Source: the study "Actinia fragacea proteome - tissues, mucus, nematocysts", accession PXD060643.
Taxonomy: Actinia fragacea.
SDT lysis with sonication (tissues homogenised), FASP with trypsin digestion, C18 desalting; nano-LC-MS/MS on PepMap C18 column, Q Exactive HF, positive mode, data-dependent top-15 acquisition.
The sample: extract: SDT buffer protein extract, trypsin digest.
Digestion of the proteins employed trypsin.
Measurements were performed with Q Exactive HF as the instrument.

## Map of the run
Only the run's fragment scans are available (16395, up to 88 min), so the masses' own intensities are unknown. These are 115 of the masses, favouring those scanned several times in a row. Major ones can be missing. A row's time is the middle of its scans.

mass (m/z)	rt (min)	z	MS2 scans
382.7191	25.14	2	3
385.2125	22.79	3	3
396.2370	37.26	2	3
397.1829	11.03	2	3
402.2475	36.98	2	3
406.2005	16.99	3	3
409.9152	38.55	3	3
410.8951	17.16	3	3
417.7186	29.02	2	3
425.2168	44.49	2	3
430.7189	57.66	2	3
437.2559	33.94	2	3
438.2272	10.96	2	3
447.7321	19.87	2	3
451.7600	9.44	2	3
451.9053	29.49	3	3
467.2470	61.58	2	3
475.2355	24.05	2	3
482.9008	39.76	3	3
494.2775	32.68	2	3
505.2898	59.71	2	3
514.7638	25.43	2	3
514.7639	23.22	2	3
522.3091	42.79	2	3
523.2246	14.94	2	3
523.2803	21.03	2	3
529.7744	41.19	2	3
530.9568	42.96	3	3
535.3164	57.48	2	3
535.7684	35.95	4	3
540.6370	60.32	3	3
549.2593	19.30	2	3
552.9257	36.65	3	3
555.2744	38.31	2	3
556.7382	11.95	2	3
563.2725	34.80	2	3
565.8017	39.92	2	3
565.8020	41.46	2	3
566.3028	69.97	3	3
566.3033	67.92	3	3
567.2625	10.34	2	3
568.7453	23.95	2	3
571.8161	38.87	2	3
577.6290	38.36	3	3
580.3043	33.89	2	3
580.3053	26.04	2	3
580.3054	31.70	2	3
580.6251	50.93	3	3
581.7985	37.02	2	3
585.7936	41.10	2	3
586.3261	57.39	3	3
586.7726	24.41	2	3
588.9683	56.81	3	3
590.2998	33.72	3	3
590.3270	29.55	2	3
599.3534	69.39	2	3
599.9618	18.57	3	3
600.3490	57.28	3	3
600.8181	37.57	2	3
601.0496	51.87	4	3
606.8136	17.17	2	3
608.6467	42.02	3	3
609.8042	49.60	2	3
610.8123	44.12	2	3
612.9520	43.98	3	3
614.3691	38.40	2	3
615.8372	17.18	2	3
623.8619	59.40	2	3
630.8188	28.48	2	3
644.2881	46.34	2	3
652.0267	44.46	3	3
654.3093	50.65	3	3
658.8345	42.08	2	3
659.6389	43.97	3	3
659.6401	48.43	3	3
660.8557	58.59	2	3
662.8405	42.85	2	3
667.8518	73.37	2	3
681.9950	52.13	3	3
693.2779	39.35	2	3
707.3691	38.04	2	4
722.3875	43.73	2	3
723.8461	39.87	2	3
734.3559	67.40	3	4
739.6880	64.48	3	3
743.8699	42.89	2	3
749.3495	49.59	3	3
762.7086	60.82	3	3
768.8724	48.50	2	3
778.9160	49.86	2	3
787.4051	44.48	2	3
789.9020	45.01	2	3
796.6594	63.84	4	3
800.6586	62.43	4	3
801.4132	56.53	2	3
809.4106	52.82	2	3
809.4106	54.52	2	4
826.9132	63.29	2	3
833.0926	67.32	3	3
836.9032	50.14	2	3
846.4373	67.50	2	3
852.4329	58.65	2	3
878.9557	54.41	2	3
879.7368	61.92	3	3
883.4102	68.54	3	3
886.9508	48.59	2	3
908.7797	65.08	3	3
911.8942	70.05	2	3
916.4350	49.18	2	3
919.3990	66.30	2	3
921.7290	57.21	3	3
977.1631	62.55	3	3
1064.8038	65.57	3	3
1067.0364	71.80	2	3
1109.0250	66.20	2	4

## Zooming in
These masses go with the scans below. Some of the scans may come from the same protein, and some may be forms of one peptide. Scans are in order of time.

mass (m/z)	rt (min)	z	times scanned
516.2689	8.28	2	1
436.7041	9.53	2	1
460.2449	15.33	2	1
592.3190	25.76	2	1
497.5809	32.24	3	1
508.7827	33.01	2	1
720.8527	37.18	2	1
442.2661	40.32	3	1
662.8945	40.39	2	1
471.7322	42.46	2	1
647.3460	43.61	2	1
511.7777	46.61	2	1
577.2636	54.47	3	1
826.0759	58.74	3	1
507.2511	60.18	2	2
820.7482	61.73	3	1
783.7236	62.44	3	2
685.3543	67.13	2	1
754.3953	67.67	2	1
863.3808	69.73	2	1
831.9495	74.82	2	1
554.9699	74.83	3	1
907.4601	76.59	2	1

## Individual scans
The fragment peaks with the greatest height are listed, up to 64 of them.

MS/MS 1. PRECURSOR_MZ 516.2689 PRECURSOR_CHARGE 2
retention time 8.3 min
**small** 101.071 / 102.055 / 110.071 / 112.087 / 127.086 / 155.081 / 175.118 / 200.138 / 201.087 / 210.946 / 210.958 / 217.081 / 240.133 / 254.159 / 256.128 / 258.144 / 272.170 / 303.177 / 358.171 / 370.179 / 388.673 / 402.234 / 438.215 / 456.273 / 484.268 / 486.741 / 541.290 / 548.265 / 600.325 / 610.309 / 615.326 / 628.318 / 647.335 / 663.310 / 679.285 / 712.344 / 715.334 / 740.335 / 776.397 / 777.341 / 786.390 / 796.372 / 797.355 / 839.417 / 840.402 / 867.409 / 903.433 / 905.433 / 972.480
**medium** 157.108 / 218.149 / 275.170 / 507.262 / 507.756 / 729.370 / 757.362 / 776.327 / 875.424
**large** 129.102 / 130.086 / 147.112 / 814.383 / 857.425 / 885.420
What it could be: {"RPMVGSEGAK": 0.99}
Source protein: Testin-like isoform X3 (LOC116301239, A0A6P8IHT3, Actinia tenebrosa)
Fragment matches:
102.06 E immonium
112.09 R-NH3 immonium
129.10 y1-H2O
130.09 y1-NH3
147.11 y1
200.14 y2-H2O
217.08 SE internal
218.15 y2
254.16 b2
258.14 y3-NH3
275.17 y3
370.18 b7-H2O²⁺
438.22 y9²⁺
456.27 a4
484.27 b4
507.26 p-H2O²⁺
507.76 p-NH3²⁺
541.29 b5
548.27 y6
600.33 a6
610.31 b6-H2O
628.32 b6
647.34 y7
729.37 a7
740.34 b7-NH3
757.36 b7
786.39 a8
796.37 b8-H2O
797.36 b8-NH3
814.38 b8
857.43 a9
867.41 b9-H2O
875.42 y9
885.42 b9

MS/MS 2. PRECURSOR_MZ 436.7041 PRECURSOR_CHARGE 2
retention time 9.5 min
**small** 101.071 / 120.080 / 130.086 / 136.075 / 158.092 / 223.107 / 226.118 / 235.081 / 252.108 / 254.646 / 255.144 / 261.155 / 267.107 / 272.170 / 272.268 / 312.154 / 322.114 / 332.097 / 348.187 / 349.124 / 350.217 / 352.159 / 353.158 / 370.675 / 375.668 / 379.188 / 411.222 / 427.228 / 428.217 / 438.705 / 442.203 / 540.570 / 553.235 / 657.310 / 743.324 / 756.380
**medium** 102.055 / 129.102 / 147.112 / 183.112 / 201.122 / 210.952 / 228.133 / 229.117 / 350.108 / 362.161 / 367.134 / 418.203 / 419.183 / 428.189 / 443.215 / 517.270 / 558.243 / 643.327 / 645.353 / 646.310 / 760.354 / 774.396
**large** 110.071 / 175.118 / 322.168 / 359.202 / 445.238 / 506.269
What it could be: {"DNHFSPR": 0.99}
Source protein: Alpha-1,4 glucan phosphorylase (LOC116296092, A0A6P8HU41, Actinia tenebrosa)
Fragment matches:
110.07 H immonium
120.08 F immonium
158.09 y1-NH3
175.12 y1
255.14 y2-NH3
272.17 y2
322.17 y5²⁺
349.12 b3-H2O
350.11 b3-NH3
359.20 y3
367.13 b3
370.68 y6-NH3²⁺
379.19 y6²⁺
428.19 p-NH3²⁺
506.27 y4
643.33 y5

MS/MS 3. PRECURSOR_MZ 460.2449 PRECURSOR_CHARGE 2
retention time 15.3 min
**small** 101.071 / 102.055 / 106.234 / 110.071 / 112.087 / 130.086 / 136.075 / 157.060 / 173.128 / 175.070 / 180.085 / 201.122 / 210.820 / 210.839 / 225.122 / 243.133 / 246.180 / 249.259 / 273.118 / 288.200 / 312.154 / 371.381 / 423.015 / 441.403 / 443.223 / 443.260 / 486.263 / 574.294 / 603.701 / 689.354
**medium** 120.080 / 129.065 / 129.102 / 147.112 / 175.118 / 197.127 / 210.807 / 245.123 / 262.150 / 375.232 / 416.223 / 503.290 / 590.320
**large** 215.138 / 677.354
What it could be: {"EISSQISR": 0.99}
Source protein: Uncharacterized protein LOC116297536 (LOC116297536, A0A6P8I1H7, Actinia tenebrosa)
Fragment matches:
101.07 Q immonium
102.06 a1
112.09 R-NH3 immonium
157.06 SS-H2O internal
173.13 IS-CO internal
175.07 SS internal
175.12 y1
201.12 IS internal
215.14 a2
225.12 b2-H2O
243.13 b2
245.12 y2-NH3
262.15 y2
312.15 b3-H2O
375.23 y3
486.26 y4-NH3
503.29 y4
590.32 y5
677.35 y6

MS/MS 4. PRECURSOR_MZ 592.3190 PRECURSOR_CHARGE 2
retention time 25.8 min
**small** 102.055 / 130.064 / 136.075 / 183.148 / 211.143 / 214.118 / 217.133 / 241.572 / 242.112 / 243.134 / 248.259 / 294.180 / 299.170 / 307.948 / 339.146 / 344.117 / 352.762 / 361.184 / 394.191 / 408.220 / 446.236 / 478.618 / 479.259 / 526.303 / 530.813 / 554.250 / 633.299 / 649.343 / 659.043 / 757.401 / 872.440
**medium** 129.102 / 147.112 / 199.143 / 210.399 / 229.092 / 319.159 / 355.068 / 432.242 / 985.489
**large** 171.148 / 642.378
What it could be: {"VVNNDPIIGDK": 0.99}
Source protein: Alpha-1,4 glucan phosphorylase (LOC116296092, A0A6P8HU41, Actinia tenebrosa)
Fragment matches:
129.10 y1-H2O
147.11 y1
171.15 a2
183.15 PI-CO internal
199.14 b2
211.14 PI internal
214.12 VN internal
229.09 NN internal
319.16 y3
344.12 NND internal
432.24 y4
642.38 y6
757.40 y7
985.49 y9

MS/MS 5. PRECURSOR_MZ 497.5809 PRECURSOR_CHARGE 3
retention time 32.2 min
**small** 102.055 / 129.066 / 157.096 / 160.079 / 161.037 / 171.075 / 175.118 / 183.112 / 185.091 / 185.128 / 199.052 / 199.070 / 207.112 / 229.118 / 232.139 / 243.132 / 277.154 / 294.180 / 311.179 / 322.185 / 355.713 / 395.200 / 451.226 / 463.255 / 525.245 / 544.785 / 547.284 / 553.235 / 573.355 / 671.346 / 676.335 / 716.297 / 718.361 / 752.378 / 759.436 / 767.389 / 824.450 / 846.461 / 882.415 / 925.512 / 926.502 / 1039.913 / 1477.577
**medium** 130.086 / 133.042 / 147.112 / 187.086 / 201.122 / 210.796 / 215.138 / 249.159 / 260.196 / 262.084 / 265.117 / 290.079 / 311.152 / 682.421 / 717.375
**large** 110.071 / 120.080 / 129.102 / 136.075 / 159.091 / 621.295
What it could be: {"C[Carbamidomethyl]ELYTNHAELLK": 0.99}
Source protein: Uncharacterized protein LOC116295757 isoform X1 (LOC116295757, A0A6P8I410, Actinia tenebrosa)
Fragment matches:
102.06 E immonium
110.07 H immonium
129.10 y1-H2O
130.09 y1-NH3
133.04 a1
136.08 Y immonium
147.11 y1
260.20 y2
262.08 a2
290.08 b2
355.71 y6²⁺
451.23 HAEL internal
463.26 y8²⁺
544.79 y9²⁺
573.36 y5
824.45 y7
925.51 y8

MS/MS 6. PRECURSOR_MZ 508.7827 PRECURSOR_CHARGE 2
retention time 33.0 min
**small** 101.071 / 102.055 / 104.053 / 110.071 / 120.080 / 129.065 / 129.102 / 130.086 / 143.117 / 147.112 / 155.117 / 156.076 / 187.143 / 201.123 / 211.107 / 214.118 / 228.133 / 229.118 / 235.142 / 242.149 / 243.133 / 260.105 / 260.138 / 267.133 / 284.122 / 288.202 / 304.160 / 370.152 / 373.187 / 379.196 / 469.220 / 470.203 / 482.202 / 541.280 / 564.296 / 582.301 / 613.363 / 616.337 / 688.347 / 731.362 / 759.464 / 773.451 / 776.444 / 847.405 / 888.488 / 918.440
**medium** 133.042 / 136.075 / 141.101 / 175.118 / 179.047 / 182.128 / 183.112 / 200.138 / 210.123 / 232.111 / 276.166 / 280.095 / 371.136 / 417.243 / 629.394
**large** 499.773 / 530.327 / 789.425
What it could be: {"QVC[Carbamidomethyl]VLIER": 0.99}
Source protein: Eukaryotic translation initiation factor 3 subunit C (LOC116296209, A0A6P8I552, Actinia tenebrosa)
Fragment matches:
101.07 a1
102.06 E immonium
133.04 C(cam) immonium
175.12 y1
200.14 a2
210.12 b2-H2O
211.11 b2-NH3
228.13 b2
232.11 VC[Carbamidomethyl]-CO internal
243.13 IE internal
260.11 VC[Carbamidomethyl] internal
304.16 y2
370.15 b3-H2O
371.14 b3-NH3
373.19 C[Carbamidomethyl]VL internal
417.24 y3
469.22 b4-H2O
470.20 b4-NH3
499.77 p-H2O²⁺
530.33 y4
582.30 b5-H2O
629.39 y5
789.43 y6
888.49 y7

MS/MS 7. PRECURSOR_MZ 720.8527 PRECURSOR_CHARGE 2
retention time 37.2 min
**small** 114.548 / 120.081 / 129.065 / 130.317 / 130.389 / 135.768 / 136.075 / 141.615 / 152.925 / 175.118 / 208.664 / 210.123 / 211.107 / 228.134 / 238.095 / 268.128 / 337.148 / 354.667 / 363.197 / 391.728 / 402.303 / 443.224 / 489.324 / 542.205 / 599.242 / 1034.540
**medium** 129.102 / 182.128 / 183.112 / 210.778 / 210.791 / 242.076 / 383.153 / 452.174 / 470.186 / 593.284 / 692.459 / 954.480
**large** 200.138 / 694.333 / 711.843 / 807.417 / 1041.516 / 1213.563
What it could be: {"QVGDSFITTETSR": 0.99}
Source protein: protein disulfide-isomerase (LOC116305384, A0A6P8IV09, Actinia tenebrosa)
Fragment matches:
120.08 F immonium
175.12 y1
200.14 a2
210.12 b2-H2O
211.11 b2-NH3
228.13 b2
268.13 b3-NH3
363.20 y3
383.15 b4-NH3
470.19 b5-NH3
593.28 y5
694.33 y6
711.84 p-H2O²⁺
807.42 y7
954.48 y8
1041.52 y9
1213.56 y11

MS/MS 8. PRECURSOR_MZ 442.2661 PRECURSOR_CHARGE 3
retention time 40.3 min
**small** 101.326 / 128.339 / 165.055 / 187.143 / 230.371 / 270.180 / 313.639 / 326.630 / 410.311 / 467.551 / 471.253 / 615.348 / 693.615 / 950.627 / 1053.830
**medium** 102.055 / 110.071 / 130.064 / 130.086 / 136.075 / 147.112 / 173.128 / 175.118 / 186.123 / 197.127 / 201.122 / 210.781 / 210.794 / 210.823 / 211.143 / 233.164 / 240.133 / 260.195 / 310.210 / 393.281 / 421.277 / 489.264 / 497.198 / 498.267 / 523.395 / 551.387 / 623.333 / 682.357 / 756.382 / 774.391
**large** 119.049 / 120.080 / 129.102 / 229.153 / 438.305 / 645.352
What it could be: {"KLPVIEGVNDLK": 0.99}
Source protein: Alpha-1,4 glucan phosphorylase (LOC116296092, A0A6P8HU41, Actinia tenebrosa)
Fragment matches:
102.06 E immonium
129.10 y1-H2O
130.09 y1-NH3
147.11 y1
211.14 b4-NH3²⁺
260.20 y2
310.21 LPV internal
410.31 a4
421.28 b4-NH3
438.31 b4
471.25 y4-H2O
489.26 y4
523.40 a5
551.39 b5
645.35 y6
756.38 y7-H2O
774.39 y7

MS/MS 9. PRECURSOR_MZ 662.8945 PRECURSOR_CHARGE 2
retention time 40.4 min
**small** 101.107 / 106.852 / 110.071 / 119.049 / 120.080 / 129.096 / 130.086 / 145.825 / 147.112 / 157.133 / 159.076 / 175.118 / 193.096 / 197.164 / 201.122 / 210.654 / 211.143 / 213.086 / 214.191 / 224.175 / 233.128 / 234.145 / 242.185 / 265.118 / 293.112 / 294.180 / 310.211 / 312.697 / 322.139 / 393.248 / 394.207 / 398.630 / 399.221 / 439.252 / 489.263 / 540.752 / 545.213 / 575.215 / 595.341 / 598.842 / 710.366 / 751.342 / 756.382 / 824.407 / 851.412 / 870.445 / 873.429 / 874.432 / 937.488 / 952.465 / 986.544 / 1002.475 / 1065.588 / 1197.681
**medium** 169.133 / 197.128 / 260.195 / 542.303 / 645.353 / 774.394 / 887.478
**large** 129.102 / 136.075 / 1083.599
Same neutral mass as scan 8, at another charge and at about the same time. The peaks in common include scan 8's y1, y2, y4, y6 and y7.
What it could be: {"KLPVIEGVNDLK": 0.99}
Source protein: Alpha-1,4 glucan phosphorylase (LOC116296092, A0A6P8HU41, Actinia tenebrosa)
Fragment matches:
101.11 a1
129.10 y1-H2O
130.09 y1-NH3
147.11 y1
169.13 PV-CO internal
197.13 PV internal
211.14 LP internal
214.19 a2
224.18 b2-H2O
242.19 b2
260.20 y2
310.21 LPV internal
399.22 VIEG internal
439.25 PVIE internal
489.26 y4
542.30 y10²⁺
595.34 PVIEGV internal
598.84 y11²⁺
645.35 y6
756.38 y7-H2O
774.39 y7
870.45 y8-NH3
887.48 y8
986.54 y9
1065.59 b10
1083.60 y10

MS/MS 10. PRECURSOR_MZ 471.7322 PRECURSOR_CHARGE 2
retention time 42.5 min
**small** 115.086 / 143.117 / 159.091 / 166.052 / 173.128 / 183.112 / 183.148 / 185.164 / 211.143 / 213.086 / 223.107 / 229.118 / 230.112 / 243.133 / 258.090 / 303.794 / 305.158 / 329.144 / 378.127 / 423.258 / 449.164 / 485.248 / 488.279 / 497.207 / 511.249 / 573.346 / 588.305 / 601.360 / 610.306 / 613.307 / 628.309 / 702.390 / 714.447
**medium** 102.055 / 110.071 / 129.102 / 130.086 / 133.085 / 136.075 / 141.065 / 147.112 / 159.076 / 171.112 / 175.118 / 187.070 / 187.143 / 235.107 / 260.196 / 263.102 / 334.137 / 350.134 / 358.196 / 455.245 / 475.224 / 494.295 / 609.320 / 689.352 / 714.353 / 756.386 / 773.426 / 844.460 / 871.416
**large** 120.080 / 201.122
What it could be: {"ADFDAYLK": 0.99}
Source protein: Alpha-1,4 glucan phosphorylase (LOC116296092, A0A6P8HU41, Actinia tenebrosa)
Fragment matches:
120.08 F immonium
129.10 y1-H2O
130.09 y1-NH3
136.08 Y immonium
147.11 y1
159.08 a2
187.07 b2
260.20 y2
334.14 b3
350.13 DAY internal
378.13 DFD internal
423.26 y3
449.16 b4
494.30 y4
609.32 y5
756.39 y6
871.42 y7

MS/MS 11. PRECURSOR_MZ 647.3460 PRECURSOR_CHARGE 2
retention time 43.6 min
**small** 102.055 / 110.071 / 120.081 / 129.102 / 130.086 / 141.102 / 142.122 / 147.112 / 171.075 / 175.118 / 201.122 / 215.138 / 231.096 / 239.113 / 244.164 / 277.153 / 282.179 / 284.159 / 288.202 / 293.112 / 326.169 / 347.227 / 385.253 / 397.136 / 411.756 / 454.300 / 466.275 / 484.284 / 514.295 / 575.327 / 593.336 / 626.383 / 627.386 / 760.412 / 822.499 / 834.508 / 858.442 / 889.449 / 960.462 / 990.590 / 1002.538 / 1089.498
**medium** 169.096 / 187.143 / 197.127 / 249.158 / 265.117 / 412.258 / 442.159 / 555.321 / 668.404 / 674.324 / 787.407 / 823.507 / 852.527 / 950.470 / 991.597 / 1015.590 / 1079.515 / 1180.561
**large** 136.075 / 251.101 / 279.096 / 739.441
What it could be: {"DYYLALAHTVK": 0.99}
Source protein: Alpha-1,4 glucan phosphorylase (LOC116296092, A0A6P8HU41, Actinia tenebrosa)
Fragment matches:
110.07 H immonium
129.10 y1-H2O
130.09 y1-NH3
136.08 Y immonium
147.11 y1
201.12 TV internal
239.11 HT internal
249.16 YL-CO internal
251.10 a2
277.15 YL internal
279.10 b2
347.23 y3
442.16 b3
466.28 y4-H2O
484.28 y4
555.32 y5
668.40 y6
739.44 y7
834.51 y8-H2O
852.53 y8
1015.59 y9

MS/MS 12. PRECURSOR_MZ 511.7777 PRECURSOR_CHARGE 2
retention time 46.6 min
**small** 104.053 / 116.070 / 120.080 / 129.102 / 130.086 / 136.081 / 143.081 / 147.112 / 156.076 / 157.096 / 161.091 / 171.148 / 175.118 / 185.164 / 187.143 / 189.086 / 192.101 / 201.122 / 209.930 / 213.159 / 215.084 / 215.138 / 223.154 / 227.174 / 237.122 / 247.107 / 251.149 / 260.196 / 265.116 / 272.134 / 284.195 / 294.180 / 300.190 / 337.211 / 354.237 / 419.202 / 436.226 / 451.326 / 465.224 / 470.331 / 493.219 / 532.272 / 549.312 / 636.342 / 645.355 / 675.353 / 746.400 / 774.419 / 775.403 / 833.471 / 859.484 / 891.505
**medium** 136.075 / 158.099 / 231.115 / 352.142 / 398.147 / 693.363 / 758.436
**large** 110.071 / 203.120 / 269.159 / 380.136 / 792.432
What it could be: {"MVVGSLFNR": 0.99}
Source protein: Testin-like isoform X3 (LOC116301239, A0A6P8IHT3, Actinia tenebrosa)
Fragment matches:
104.05 M immonium
120.08 F immonium
175.12 y1
203.12 a2
231.12 b2
272.13 y2-NH3
419.20 y3-NH3
436.23 y3
549.31 y4
636.34 y5
675.35 y6-H2O
693.36 y6
774.42 y7-H2O
775.40 y7-NH3
792.43 y7
891.51 y8

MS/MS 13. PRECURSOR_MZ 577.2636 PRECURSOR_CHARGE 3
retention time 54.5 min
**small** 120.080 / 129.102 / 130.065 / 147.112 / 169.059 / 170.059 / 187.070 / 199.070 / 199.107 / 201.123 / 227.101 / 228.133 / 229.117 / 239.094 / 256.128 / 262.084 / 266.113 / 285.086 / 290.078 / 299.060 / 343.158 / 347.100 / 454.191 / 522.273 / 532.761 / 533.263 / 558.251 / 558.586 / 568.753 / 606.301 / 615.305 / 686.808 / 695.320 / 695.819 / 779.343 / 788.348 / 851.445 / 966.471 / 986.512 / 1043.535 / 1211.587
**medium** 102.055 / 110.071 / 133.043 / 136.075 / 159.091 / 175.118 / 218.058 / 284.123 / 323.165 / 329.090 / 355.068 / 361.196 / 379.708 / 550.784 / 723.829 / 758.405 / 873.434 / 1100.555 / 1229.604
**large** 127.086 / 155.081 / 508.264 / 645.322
What it could be: {"GPEGC[Carbamidomethyl]EGGLDLHFWR": 0.99}
Source protein: Testin-like isoform X3 (LOC116301239, A0A6P8IHT3, Actinia tenebrosa)
Fragment matches:
102.06 E immonium
110.07 H immonium
120.08 F immonium
127.09 a2
133.04 C(cam) immonium
155.08 b2
159.09 W immonium
169.06 EG-H2O internal
175.12 y1
187.07 EG internal
199.11 PE-CO internal
201.12 LD-CO internal
218.06 GC[Carbamidomethyl] internal
227.10 PE internal
228.13 GGL internal
229.12 LD internal
256.13 a3
262.08 C[Carbamidomethyl]E-CO internal
266.11 b3-H2O
284.12 b3
290.08 C[Carbamidomethyl]E internal
323.17 y4²⁺
329.09 EGC[Carbamidomethyl]-H2O internal
343.16 GGLD internal
347.10 EGC[Carbamidomethyl] internal
361.20 y2
379.71 y5²⁺
508.26 y3
522.27 y8²⁺
550.78 y9²⁺
558.25 y14³⁺
606.30 y10-H2O²⁺
615.31 y10²⁺
645.32 y4
686.81 y11-NH3²⁺
695.32 y11²⁺
695.82 y11²⁺ isotope
723.83 y12²⁺
758.41 y5
779.34 y13-H2O²⁺
788.35 y13²⁺
873.43 y6
986.51 y7
1043.54 y8
1100.56 y9
1211.59 y10-H2O
1229.60 y10

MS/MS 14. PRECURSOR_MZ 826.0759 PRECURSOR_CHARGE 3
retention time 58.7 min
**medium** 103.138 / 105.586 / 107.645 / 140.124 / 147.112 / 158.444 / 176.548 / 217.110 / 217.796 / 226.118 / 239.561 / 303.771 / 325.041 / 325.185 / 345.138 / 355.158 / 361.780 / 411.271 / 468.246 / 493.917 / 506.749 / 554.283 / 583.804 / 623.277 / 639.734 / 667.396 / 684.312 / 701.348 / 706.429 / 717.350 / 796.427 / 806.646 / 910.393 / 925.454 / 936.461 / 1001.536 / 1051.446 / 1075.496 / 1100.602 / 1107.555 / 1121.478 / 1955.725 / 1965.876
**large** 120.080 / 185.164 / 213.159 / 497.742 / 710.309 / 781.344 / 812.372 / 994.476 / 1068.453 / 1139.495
What it could be: {"VIPAADLSEQISLAGTEASGTGNM[Oxidation]K": 0.90}
Source protein: Alpha-1,4 glucan phosphorylase (LOC116296092, A0A6P8HU41, Actinia tenebrosa)
Fragment matches:
147.11 y1
185.16 a2
213.16 b2
345.14 SEQ internal
355.16 PAAD internal
468.25 PAADL internal
623.28 y6
710.31 y7
717.35 y8-CH4SO
781.34 y8
910.39 y9
1068.45 y11
1075.50 y22-NH3²⁺
1121.48 y12-H2O
1139.50 y12

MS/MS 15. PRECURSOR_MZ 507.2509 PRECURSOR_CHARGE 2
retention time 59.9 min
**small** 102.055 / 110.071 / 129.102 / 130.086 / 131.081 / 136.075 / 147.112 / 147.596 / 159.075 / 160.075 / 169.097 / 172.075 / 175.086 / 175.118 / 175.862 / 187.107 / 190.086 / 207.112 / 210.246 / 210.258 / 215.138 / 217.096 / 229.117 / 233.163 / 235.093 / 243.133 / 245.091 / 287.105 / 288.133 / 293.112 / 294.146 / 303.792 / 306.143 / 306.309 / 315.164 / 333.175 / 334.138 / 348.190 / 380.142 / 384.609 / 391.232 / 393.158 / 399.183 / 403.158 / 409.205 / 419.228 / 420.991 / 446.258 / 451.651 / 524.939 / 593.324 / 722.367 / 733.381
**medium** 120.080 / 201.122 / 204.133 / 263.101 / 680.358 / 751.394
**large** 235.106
What it could be: {"DFASFIEGK": 0.99}
Source protein: protein disulfide-isomerase (LOC116305384, A0A6P8IV09, Actinia tenebrosa)
Fragment matches:
102.06 E immonium
120.08 F immonium
129.10 y1-H2O
130.09 y1-NH3
131.08 AS-CO internal
147.11 y1
159.08 AS internal
187.11 y2-NH3
204.13 y2
215.14 IE-CO internal
235.11 a2
243.13 IE internal
245.09 b2-H2O
263.10 b2
306.14 a3
315.16 y3-H2O
333.18 y3
334.14 b3
348.19 SFI internal
403.16 b4-H2O
419.23 ASFI internal
446.26 y4
593.32 y5
680.36 y6
733.38 y7-H2O
751.39 y7

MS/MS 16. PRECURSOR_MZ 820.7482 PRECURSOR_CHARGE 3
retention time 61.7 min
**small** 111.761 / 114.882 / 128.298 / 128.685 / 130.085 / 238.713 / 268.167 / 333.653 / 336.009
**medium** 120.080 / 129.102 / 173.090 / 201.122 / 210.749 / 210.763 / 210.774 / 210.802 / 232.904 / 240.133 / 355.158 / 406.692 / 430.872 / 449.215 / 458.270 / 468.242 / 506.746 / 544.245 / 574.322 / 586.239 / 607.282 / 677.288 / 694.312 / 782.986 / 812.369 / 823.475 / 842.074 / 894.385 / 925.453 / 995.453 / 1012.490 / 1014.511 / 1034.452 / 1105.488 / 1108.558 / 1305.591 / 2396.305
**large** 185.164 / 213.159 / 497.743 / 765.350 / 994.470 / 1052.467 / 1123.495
Against scan 14, the neutral mass is about 15.98 Da lighter. The peaks in common include scan 14's b2. Moved by the same mass: scan 14's y6 to 607.28, y7 to 694.31, y8 to 765.35, y11 to 1052.47, y12 to 1123.50.
What it could be: {"VIPAADLSEQISLAGTEASGTGNMK": 0.90}
Source protein: Alpha-1,4 glucan phosphorylase (LOC116296092, A0A6P8HU41, Actinia tenebrosa)
Fragment matches:
129.10 y1-H2O
130.09 y1-NH3
185.16 a2
201.12 LS internal
213.16 b2
240.13 PAA internal
355.16 PAAD internal
449.22 y4
468.24 PAADL internal
607.28 y6
677.29 y7-NH3
694.31 y7
765.35 y8
894.39 y9
995.45 y10
1034.45 y11-H2O
1052.47 y11
1105.49 y12-H2O
1123.50 y12
1305.59 y14-H2O

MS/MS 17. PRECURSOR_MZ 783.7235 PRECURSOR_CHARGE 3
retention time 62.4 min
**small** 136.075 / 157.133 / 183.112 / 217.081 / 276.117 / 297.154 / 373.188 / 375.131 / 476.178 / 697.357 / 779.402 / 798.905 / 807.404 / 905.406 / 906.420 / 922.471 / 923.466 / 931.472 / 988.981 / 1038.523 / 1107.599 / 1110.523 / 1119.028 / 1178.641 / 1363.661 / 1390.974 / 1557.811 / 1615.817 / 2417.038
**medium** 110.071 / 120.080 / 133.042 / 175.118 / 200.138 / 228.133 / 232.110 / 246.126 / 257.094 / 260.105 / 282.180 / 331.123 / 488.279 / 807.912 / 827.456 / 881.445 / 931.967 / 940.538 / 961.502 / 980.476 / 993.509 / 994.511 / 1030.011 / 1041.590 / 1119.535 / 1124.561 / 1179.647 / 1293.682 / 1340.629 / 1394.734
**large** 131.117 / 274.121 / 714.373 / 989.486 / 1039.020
What it could be: {"IC[Carbamidomethyl]VDTFGYTNHTLLPEALER": 0.99}
Source protein: Alpha-1,4 glucan phosphorylase (LOC116296092, A0A6P8HU41, Actinia tenebrosa)
Fragment matches:
110.07 H immonium
120.08 F immonium
133.04 C(cam) immonium
136.08 Y immonium
175.12 y1
246.13 a2
274.12 b2
373.19 b3
375.13 C[Carbamidomethyl]VD internal
476.18 C[Carbamidomethyl]VDT internal
488.28 y4
697.36 y6-NH3
714.37 y6
798.91 y14-NH3²⁺
807.40 y14²⁺
807.91 y14²⁺ isotope
827.46 y7
922.47 y16-H2O²⁺
931.47 y16²⁺
940.54 y8
980.48 y17-NH3²⁺
988.98 y17²⁺
1030.01 y18-NH3²⁺
1038.52 y18²⁺
1041.59 y9
1178.64 y10

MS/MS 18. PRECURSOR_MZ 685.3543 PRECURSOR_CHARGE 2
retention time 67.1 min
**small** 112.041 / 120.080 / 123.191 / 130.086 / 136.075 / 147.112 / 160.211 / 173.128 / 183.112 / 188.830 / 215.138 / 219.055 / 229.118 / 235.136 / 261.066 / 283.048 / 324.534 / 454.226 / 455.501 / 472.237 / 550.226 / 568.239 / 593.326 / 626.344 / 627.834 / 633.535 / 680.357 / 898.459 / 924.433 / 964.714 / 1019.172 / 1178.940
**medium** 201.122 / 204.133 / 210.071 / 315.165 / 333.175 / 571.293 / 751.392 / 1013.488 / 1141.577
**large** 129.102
Compared with scan 15, this peptide measures about 356.21 Da heavier. Shared peaks include scan 15's y1, y2, y3, y5, y6 and y7.
What it could be: {"DLKDFASFIEGK": 0.99}
Source protein: protein disulfide-isomerase (LOC116305384, A0A6P8IV09, Actinia tenebrosa)
Fragment matches:
120.08 F immonium
129.10 y1-H2O
130.09 y1-NH3
147.11 y1
201.12 a2
204.13 y2
229.12 b2
315.17 y3-H2O
333.18 y3
454.23 b4-H2O
472.24 b4
571.29 y10²⁺
593.33 y5
627.83 y11²⁺
680.36 y6
751.39 y7
898.46 y8
924.43 b8
1013.49 y9
1141.58 y10

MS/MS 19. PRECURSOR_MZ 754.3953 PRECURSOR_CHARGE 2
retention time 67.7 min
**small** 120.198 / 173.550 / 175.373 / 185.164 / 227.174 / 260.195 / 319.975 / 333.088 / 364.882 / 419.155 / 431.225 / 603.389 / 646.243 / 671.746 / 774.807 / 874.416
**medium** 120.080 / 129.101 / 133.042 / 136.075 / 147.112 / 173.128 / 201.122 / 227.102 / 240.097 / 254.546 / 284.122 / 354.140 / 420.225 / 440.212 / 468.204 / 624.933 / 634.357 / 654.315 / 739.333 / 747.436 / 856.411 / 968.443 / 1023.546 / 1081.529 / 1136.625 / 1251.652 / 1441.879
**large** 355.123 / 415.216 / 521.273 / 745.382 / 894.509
What it could be: {"QQDLEFLITC[Carbamidomethyl]IK": 0.99}
Source protein: Uncharacterized protein LOC116297536 (LOC116297536, A0A6P8I1H7, Actinia tenebrosa)
Fragment matches:
120.08 F immonium
129.10 y1-H2O
133.04 C(cam) immonium
147.11 y1
227.17 LI internal
240.10 b2-NH3
260.20 y2
354.14 b3-H2O
355.12 b3-NH3
420.23 y3
468.20 b4-NH3
521.27 y4
634.36 y5
745.38 p-H2O²⁺
747.44 y6
856.41 b7-H2O
874.42 b7
894.51 y7
1023.55 y8
1136.63 y9
1251.65 y10

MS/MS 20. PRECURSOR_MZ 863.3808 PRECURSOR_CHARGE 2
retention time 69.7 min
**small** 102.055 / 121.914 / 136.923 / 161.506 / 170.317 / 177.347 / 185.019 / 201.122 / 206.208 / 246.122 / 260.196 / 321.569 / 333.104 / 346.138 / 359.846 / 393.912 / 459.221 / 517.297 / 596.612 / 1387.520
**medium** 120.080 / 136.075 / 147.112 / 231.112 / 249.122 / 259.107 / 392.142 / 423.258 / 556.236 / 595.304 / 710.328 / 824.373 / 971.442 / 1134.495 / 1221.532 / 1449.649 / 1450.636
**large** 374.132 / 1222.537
What it could be: {"EFDLSYFNDGDYIK": 0.90}
Source protein: Alpha-1,4 glucan phosphorylase (LOC116296092, A0A6P8HU41, Actinia tenebrosa)
Fragment matches:
102.06 a1
120.08 F immonium
136.08 Y immonium
147.11 y1
201.12 LS internal
249.12 a2
259.11 b2-H2O
260.20 y2
374.13 b3-H2O
392.14 b3
423.26 y3
595.30 y5
710.33 y6
824.37 y7
971.44 y8
1134.50 y9
1221.53 y10
1222.54 y10 isotope
1449.65 y12

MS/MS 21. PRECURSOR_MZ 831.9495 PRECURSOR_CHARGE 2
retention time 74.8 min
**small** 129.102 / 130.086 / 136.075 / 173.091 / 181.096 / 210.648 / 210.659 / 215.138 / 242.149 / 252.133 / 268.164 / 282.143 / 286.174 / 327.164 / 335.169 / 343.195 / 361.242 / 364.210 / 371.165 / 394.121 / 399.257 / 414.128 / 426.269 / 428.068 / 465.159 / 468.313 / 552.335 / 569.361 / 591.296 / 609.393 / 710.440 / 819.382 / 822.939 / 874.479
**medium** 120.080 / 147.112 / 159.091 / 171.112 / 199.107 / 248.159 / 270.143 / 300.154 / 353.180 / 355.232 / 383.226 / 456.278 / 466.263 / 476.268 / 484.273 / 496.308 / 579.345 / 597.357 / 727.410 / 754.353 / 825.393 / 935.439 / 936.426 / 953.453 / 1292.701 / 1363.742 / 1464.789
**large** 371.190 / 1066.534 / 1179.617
What it could be: {"TPTAILIQAYDDLTK": 0.99}
Source protein: Calcium homeostasis modulator protein 5-like (LOC116301461, A0A6P8IIN2, Actinia tenebrosa)
Fragment matches:
129.10 y1-H2O
130.09 y1-NH3
136.08 Y immonium
147.11 y1
171.11 a2
173.09 TA internal
181.10 b2-H2O
199.11 b2
215.14 LT internal
242.15 IQ internal
248.16 y2
252.13 PTA-H2O internal
268.16 TAI-H2O internal
270.14 PTA internal
282.14 b3-H2O
286.17 TAI internal
300.15 b3
343.20 a4
353.18 b4-H2O
355.23 LIQ internal
361.24 y3
371.19 b4
383.23 PTAI internal
394.12 YDD internal
399.26 TAIL internal
426.27 LIQA internal
456.28 a5
465.16 AYDD internal
466.26 b5-H2O
468.31 ILIQ internal
476.27 y4
484.27 b5
496.31 PTAIL internal
569.36 a6
579.35 b6-H2O
591.30 y5
597.36 b6
609.39 PTAILI internal
710.44 b7
754.35 y6
822.94 p-H2O²⁺
825.39 y7
935.44 y8-H2O
936.43 y8-NH3
953.45 y8
1066.53 y9
1179.62 y10
1292.70 y11
1363.74 y12
1464.79 y13

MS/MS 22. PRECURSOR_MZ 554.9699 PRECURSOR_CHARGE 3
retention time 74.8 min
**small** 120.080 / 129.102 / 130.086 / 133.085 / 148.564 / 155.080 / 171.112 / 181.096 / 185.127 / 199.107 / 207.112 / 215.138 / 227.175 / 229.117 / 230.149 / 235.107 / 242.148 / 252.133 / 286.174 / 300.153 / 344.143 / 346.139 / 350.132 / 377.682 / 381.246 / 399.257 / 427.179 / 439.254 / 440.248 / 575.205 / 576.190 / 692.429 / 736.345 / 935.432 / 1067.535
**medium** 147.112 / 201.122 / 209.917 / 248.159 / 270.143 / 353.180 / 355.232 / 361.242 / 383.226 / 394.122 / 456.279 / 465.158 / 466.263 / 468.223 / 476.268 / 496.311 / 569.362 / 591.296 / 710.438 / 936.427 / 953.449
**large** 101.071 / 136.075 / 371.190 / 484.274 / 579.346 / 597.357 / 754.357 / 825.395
The same neutral mass as scan 21, in a different charge state and at about the same time. The peaks in common include scan 21's y1, y2, y3, y4, y5, y6, y7 and y8.
What it could be: {"TPTAILIQAYDDLTK": 0.99}
Source protein: Calcium homeostasis modulator protein 5-like (LOC116301461, A0A6P8IIN2, Actinia tenebrosa)
Fragment matches:
101.07 Q immonium
129.10 y1-H2O
130.09 y1-NH3
136.08 Y immonium
147.11 y1
171.11 a2
181.10 b2-H2O
185.13 AI internal
199.11 b2
201.12 DL-CO internal
207.11 AY-CO internal
215.14 LT internal
227.18 IL internal
229.12 DL internal
230.15 y2-H2O
235.11 AY internal
242.15 IQ internal
248.16 y2
252.13 PTA-H2O internal
270.14 PTA internal
286.17 TAI internal
300.15 b3
344.14 DDL internal
350.13 AYD internal
353.18 b4-H2O
355.23 LIQ internal
361.24 y3
371.19 b4
377.68 y6²⁺
383.23 PTAI internal
394.12 YDD internal
399.26 TAIL internal
456.28 a5
465.16 AYDD internal
466.26 b5-H2O
468.22 y8-H2O²⁺
476.27 y4
484.27 b5
496.31 PTAIL internal
569.36 a6
579.35 b6-H2O
591.30 y5
597.36 b6
692.43 b7-H2O
710.44 b7
736.35 y6-H2O
754.36 y6
825.40 y7
935.43 y8-H2O
936.43 y8-NH3
953.45 y8

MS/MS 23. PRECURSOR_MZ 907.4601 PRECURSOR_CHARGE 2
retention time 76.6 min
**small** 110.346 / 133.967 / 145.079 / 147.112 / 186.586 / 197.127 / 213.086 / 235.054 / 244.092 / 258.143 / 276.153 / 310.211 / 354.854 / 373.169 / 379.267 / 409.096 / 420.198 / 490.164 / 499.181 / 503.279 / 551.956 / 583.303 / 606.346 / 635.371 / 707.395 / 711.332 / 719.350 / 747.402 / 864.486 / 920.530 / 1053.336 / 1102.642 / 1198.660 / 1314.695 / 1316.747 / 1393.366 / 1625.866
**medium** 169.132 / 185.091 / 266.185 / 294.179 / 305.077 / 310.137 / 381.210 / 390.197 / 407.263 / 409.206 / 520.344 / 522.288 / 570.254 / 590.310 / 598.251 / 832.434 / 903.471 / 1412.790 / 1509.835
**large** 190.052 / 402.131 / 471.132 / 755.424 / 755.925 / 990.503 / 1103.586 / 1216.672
What it could be: {"[Acetyl]-M[Oxidation]DPPVLLSALESINEK": 0.90}
Source protein: Uncharacterized protein LOC116297536 (LOC116297536, A0A6P8I1H7, Actinia tenebrosa)
Fragment matches:
147.11 y1
169.13 PV-CO internal
185.09 DP-CO internal
190.05 b1
197.13 PV internal
213.09 DP internal
244.09 NE internal
258.14 y2-H2O
276.15 y2
294.18 PPV internal
305.08 b2
310.14 DPP internal
310.21 PVL internal
373.17 y3-NH3
390.20 y3
402.13 b3
407.26 PPVL internal
409.21 DPPV internal
499.18 b4
503.28 y4
520.34 PPVLL internal
570.25 a5
590.31 y5
598.25 b5
711.33 b6
719.35 y6
755.42 y14²⁺
755.93 y14²⁺ isotope
832.43 y7
903.47 y8
990.50 y9
1103.59 y10
1198.66 y11-H2O
1216.67 y11
1412.79 y13
1509.84 y14

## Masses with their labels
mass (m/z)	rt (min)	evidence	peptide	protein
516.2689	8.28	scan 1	RPMVGSEGAK	Testin-like isoform X3 (A0A6P8IHT3)
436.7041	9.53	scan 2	DNHFSPR	Alpha-1,4 glucan phosphorylase (A0A6P8HU41)
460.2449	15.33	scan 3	EISSQISR	Uncharacterized protein LOC116297536 (A0A6P8I1H7)
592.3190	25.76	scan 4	VVNNDPIIGDK	Alpha-1,4 glucan phosphorylase (A0A6P8HU41)
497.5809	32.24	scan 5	C[Carbamidomethyl]ELYTNHAELLK	Uncharacterized protein LOC116295757 isoform X1 (A0A6P8I410)
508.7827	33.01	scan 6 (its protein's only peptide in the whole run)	QVC[Carbamidomethyl]VLIER	Eukaryotic translation initiation factor 3 subunit C (A0A6P8I552) (rests on one peptide)
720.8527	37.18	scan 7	QVGDSFITTETSR	protein disulfide-isomerase (A0A6P8IV09)
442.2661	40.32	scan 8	KLPVIEGVNDLK	Alpha-1,4 glucan phosphorylase (A0A6P8HU41)
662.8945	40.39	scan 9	KLPVIEGVNDLK	Alpha-1,4 glucan phosphorylase (A0A6P8HU41)
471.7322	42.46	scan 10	ADFDAYLK	Alpha-1,4 glucan phosphorylase (A0A6P8HU41)
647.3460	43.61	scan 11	DYYLALAHTVK	Alpha-1,4 glucan phosphorylase (A0A6P8HU41)
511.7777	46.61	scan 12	MVVGSLFNR	Testin-like isoform X3 (A0A6P8IHT3)
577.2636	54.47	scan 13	GPEGC[Carbamidomethyl]EGGLDLHFWR	Testin-like isoform X3 (A0A6P8IHT3)
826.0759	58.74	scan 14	VIPAADLSEQISLAGTEASGTGNM[Oxidation]K	Alpha-1,4 glucan phosphorylase (A0A6P8HU41)
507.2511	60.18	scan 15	DFASFIEGK	protein disulfide-isomerase (A0A6P8IV09)
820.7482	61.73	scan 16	VIPAADLSEQISLAGTEASGTGNMK	Alpha-1,4 glucan phosphorylase (A0A6P8HU41)
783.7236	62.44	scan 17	IC[Carbamidomethyl]VDTFGYTNHTLLPEALER	Alpha-1,4 glucan phosphorylase (A0A6P8HU41)
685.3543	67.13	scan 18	DLKDFASFIEGK	protein disulfide-isomerase (A0A6P8IV09)
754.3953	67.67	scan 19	QQDLEFLITC[Carbamidomethyl]IK	Uncharacterized protein LOC116297536 (A0A6P8I1H7)
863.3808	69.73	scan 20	EFDLSYFNDGDYIK	Alpha-1,4 glucan phosphorylase (A0A6P8HU41)
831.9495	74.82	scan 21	TPTAILIQAYDDLTK	Calcium homeostasis modulator protein 5-like (A0A6P8IIN2)
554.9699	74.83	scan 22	TPTAILIQAYDDLTK	Calcium homeostasis modulator protein 5-like (A0A6P8IIN2)
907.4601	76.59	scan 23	[Acetyl]-M[Oxidation]DPPVLLSALESINEK	Uncharacterized protein LOC116297536 (A0A6P8I1H7)

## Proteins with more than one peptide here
- Scans 1, 12 and 13: 3 peptides of Testin-like isoform X3 (LOC116301239, A0A6P8IHT3, Actinia tenebrosa). These scans cover residues 32-46, 71-79 and 132-141 of its 389 residues.
- Scans 2, 4, 8, 9, 10, 11, 14, 16, 17 and 20: 8 peptides of Alpha-1,4 glucan phosphorylase (LOC116296092, A0A6P8HU41, Actinia tenebrosa). These scans cover residues 19-30, 52-62, 255-268, 371-390, 633-643, 660-684, 751-757 and 779-786 of its 845 residues.
- Scans 3, 19 and 23: 3 peptides of Uncharacterized protein LOC116297536 (LOC116297536, A0A6P8I1H7, Actinia tenebrosa). These scans cover residues 1-16, 48-59 and 83-90 of its 167 residues.
- Scans 7, 15 and 18: 3 peptides of protein disulfide-isomerase (LOC116305384, A0A6P8IV09, Actinia tenebrosa). These scans cover residues 118-129 and 315-327 of its 364 residues.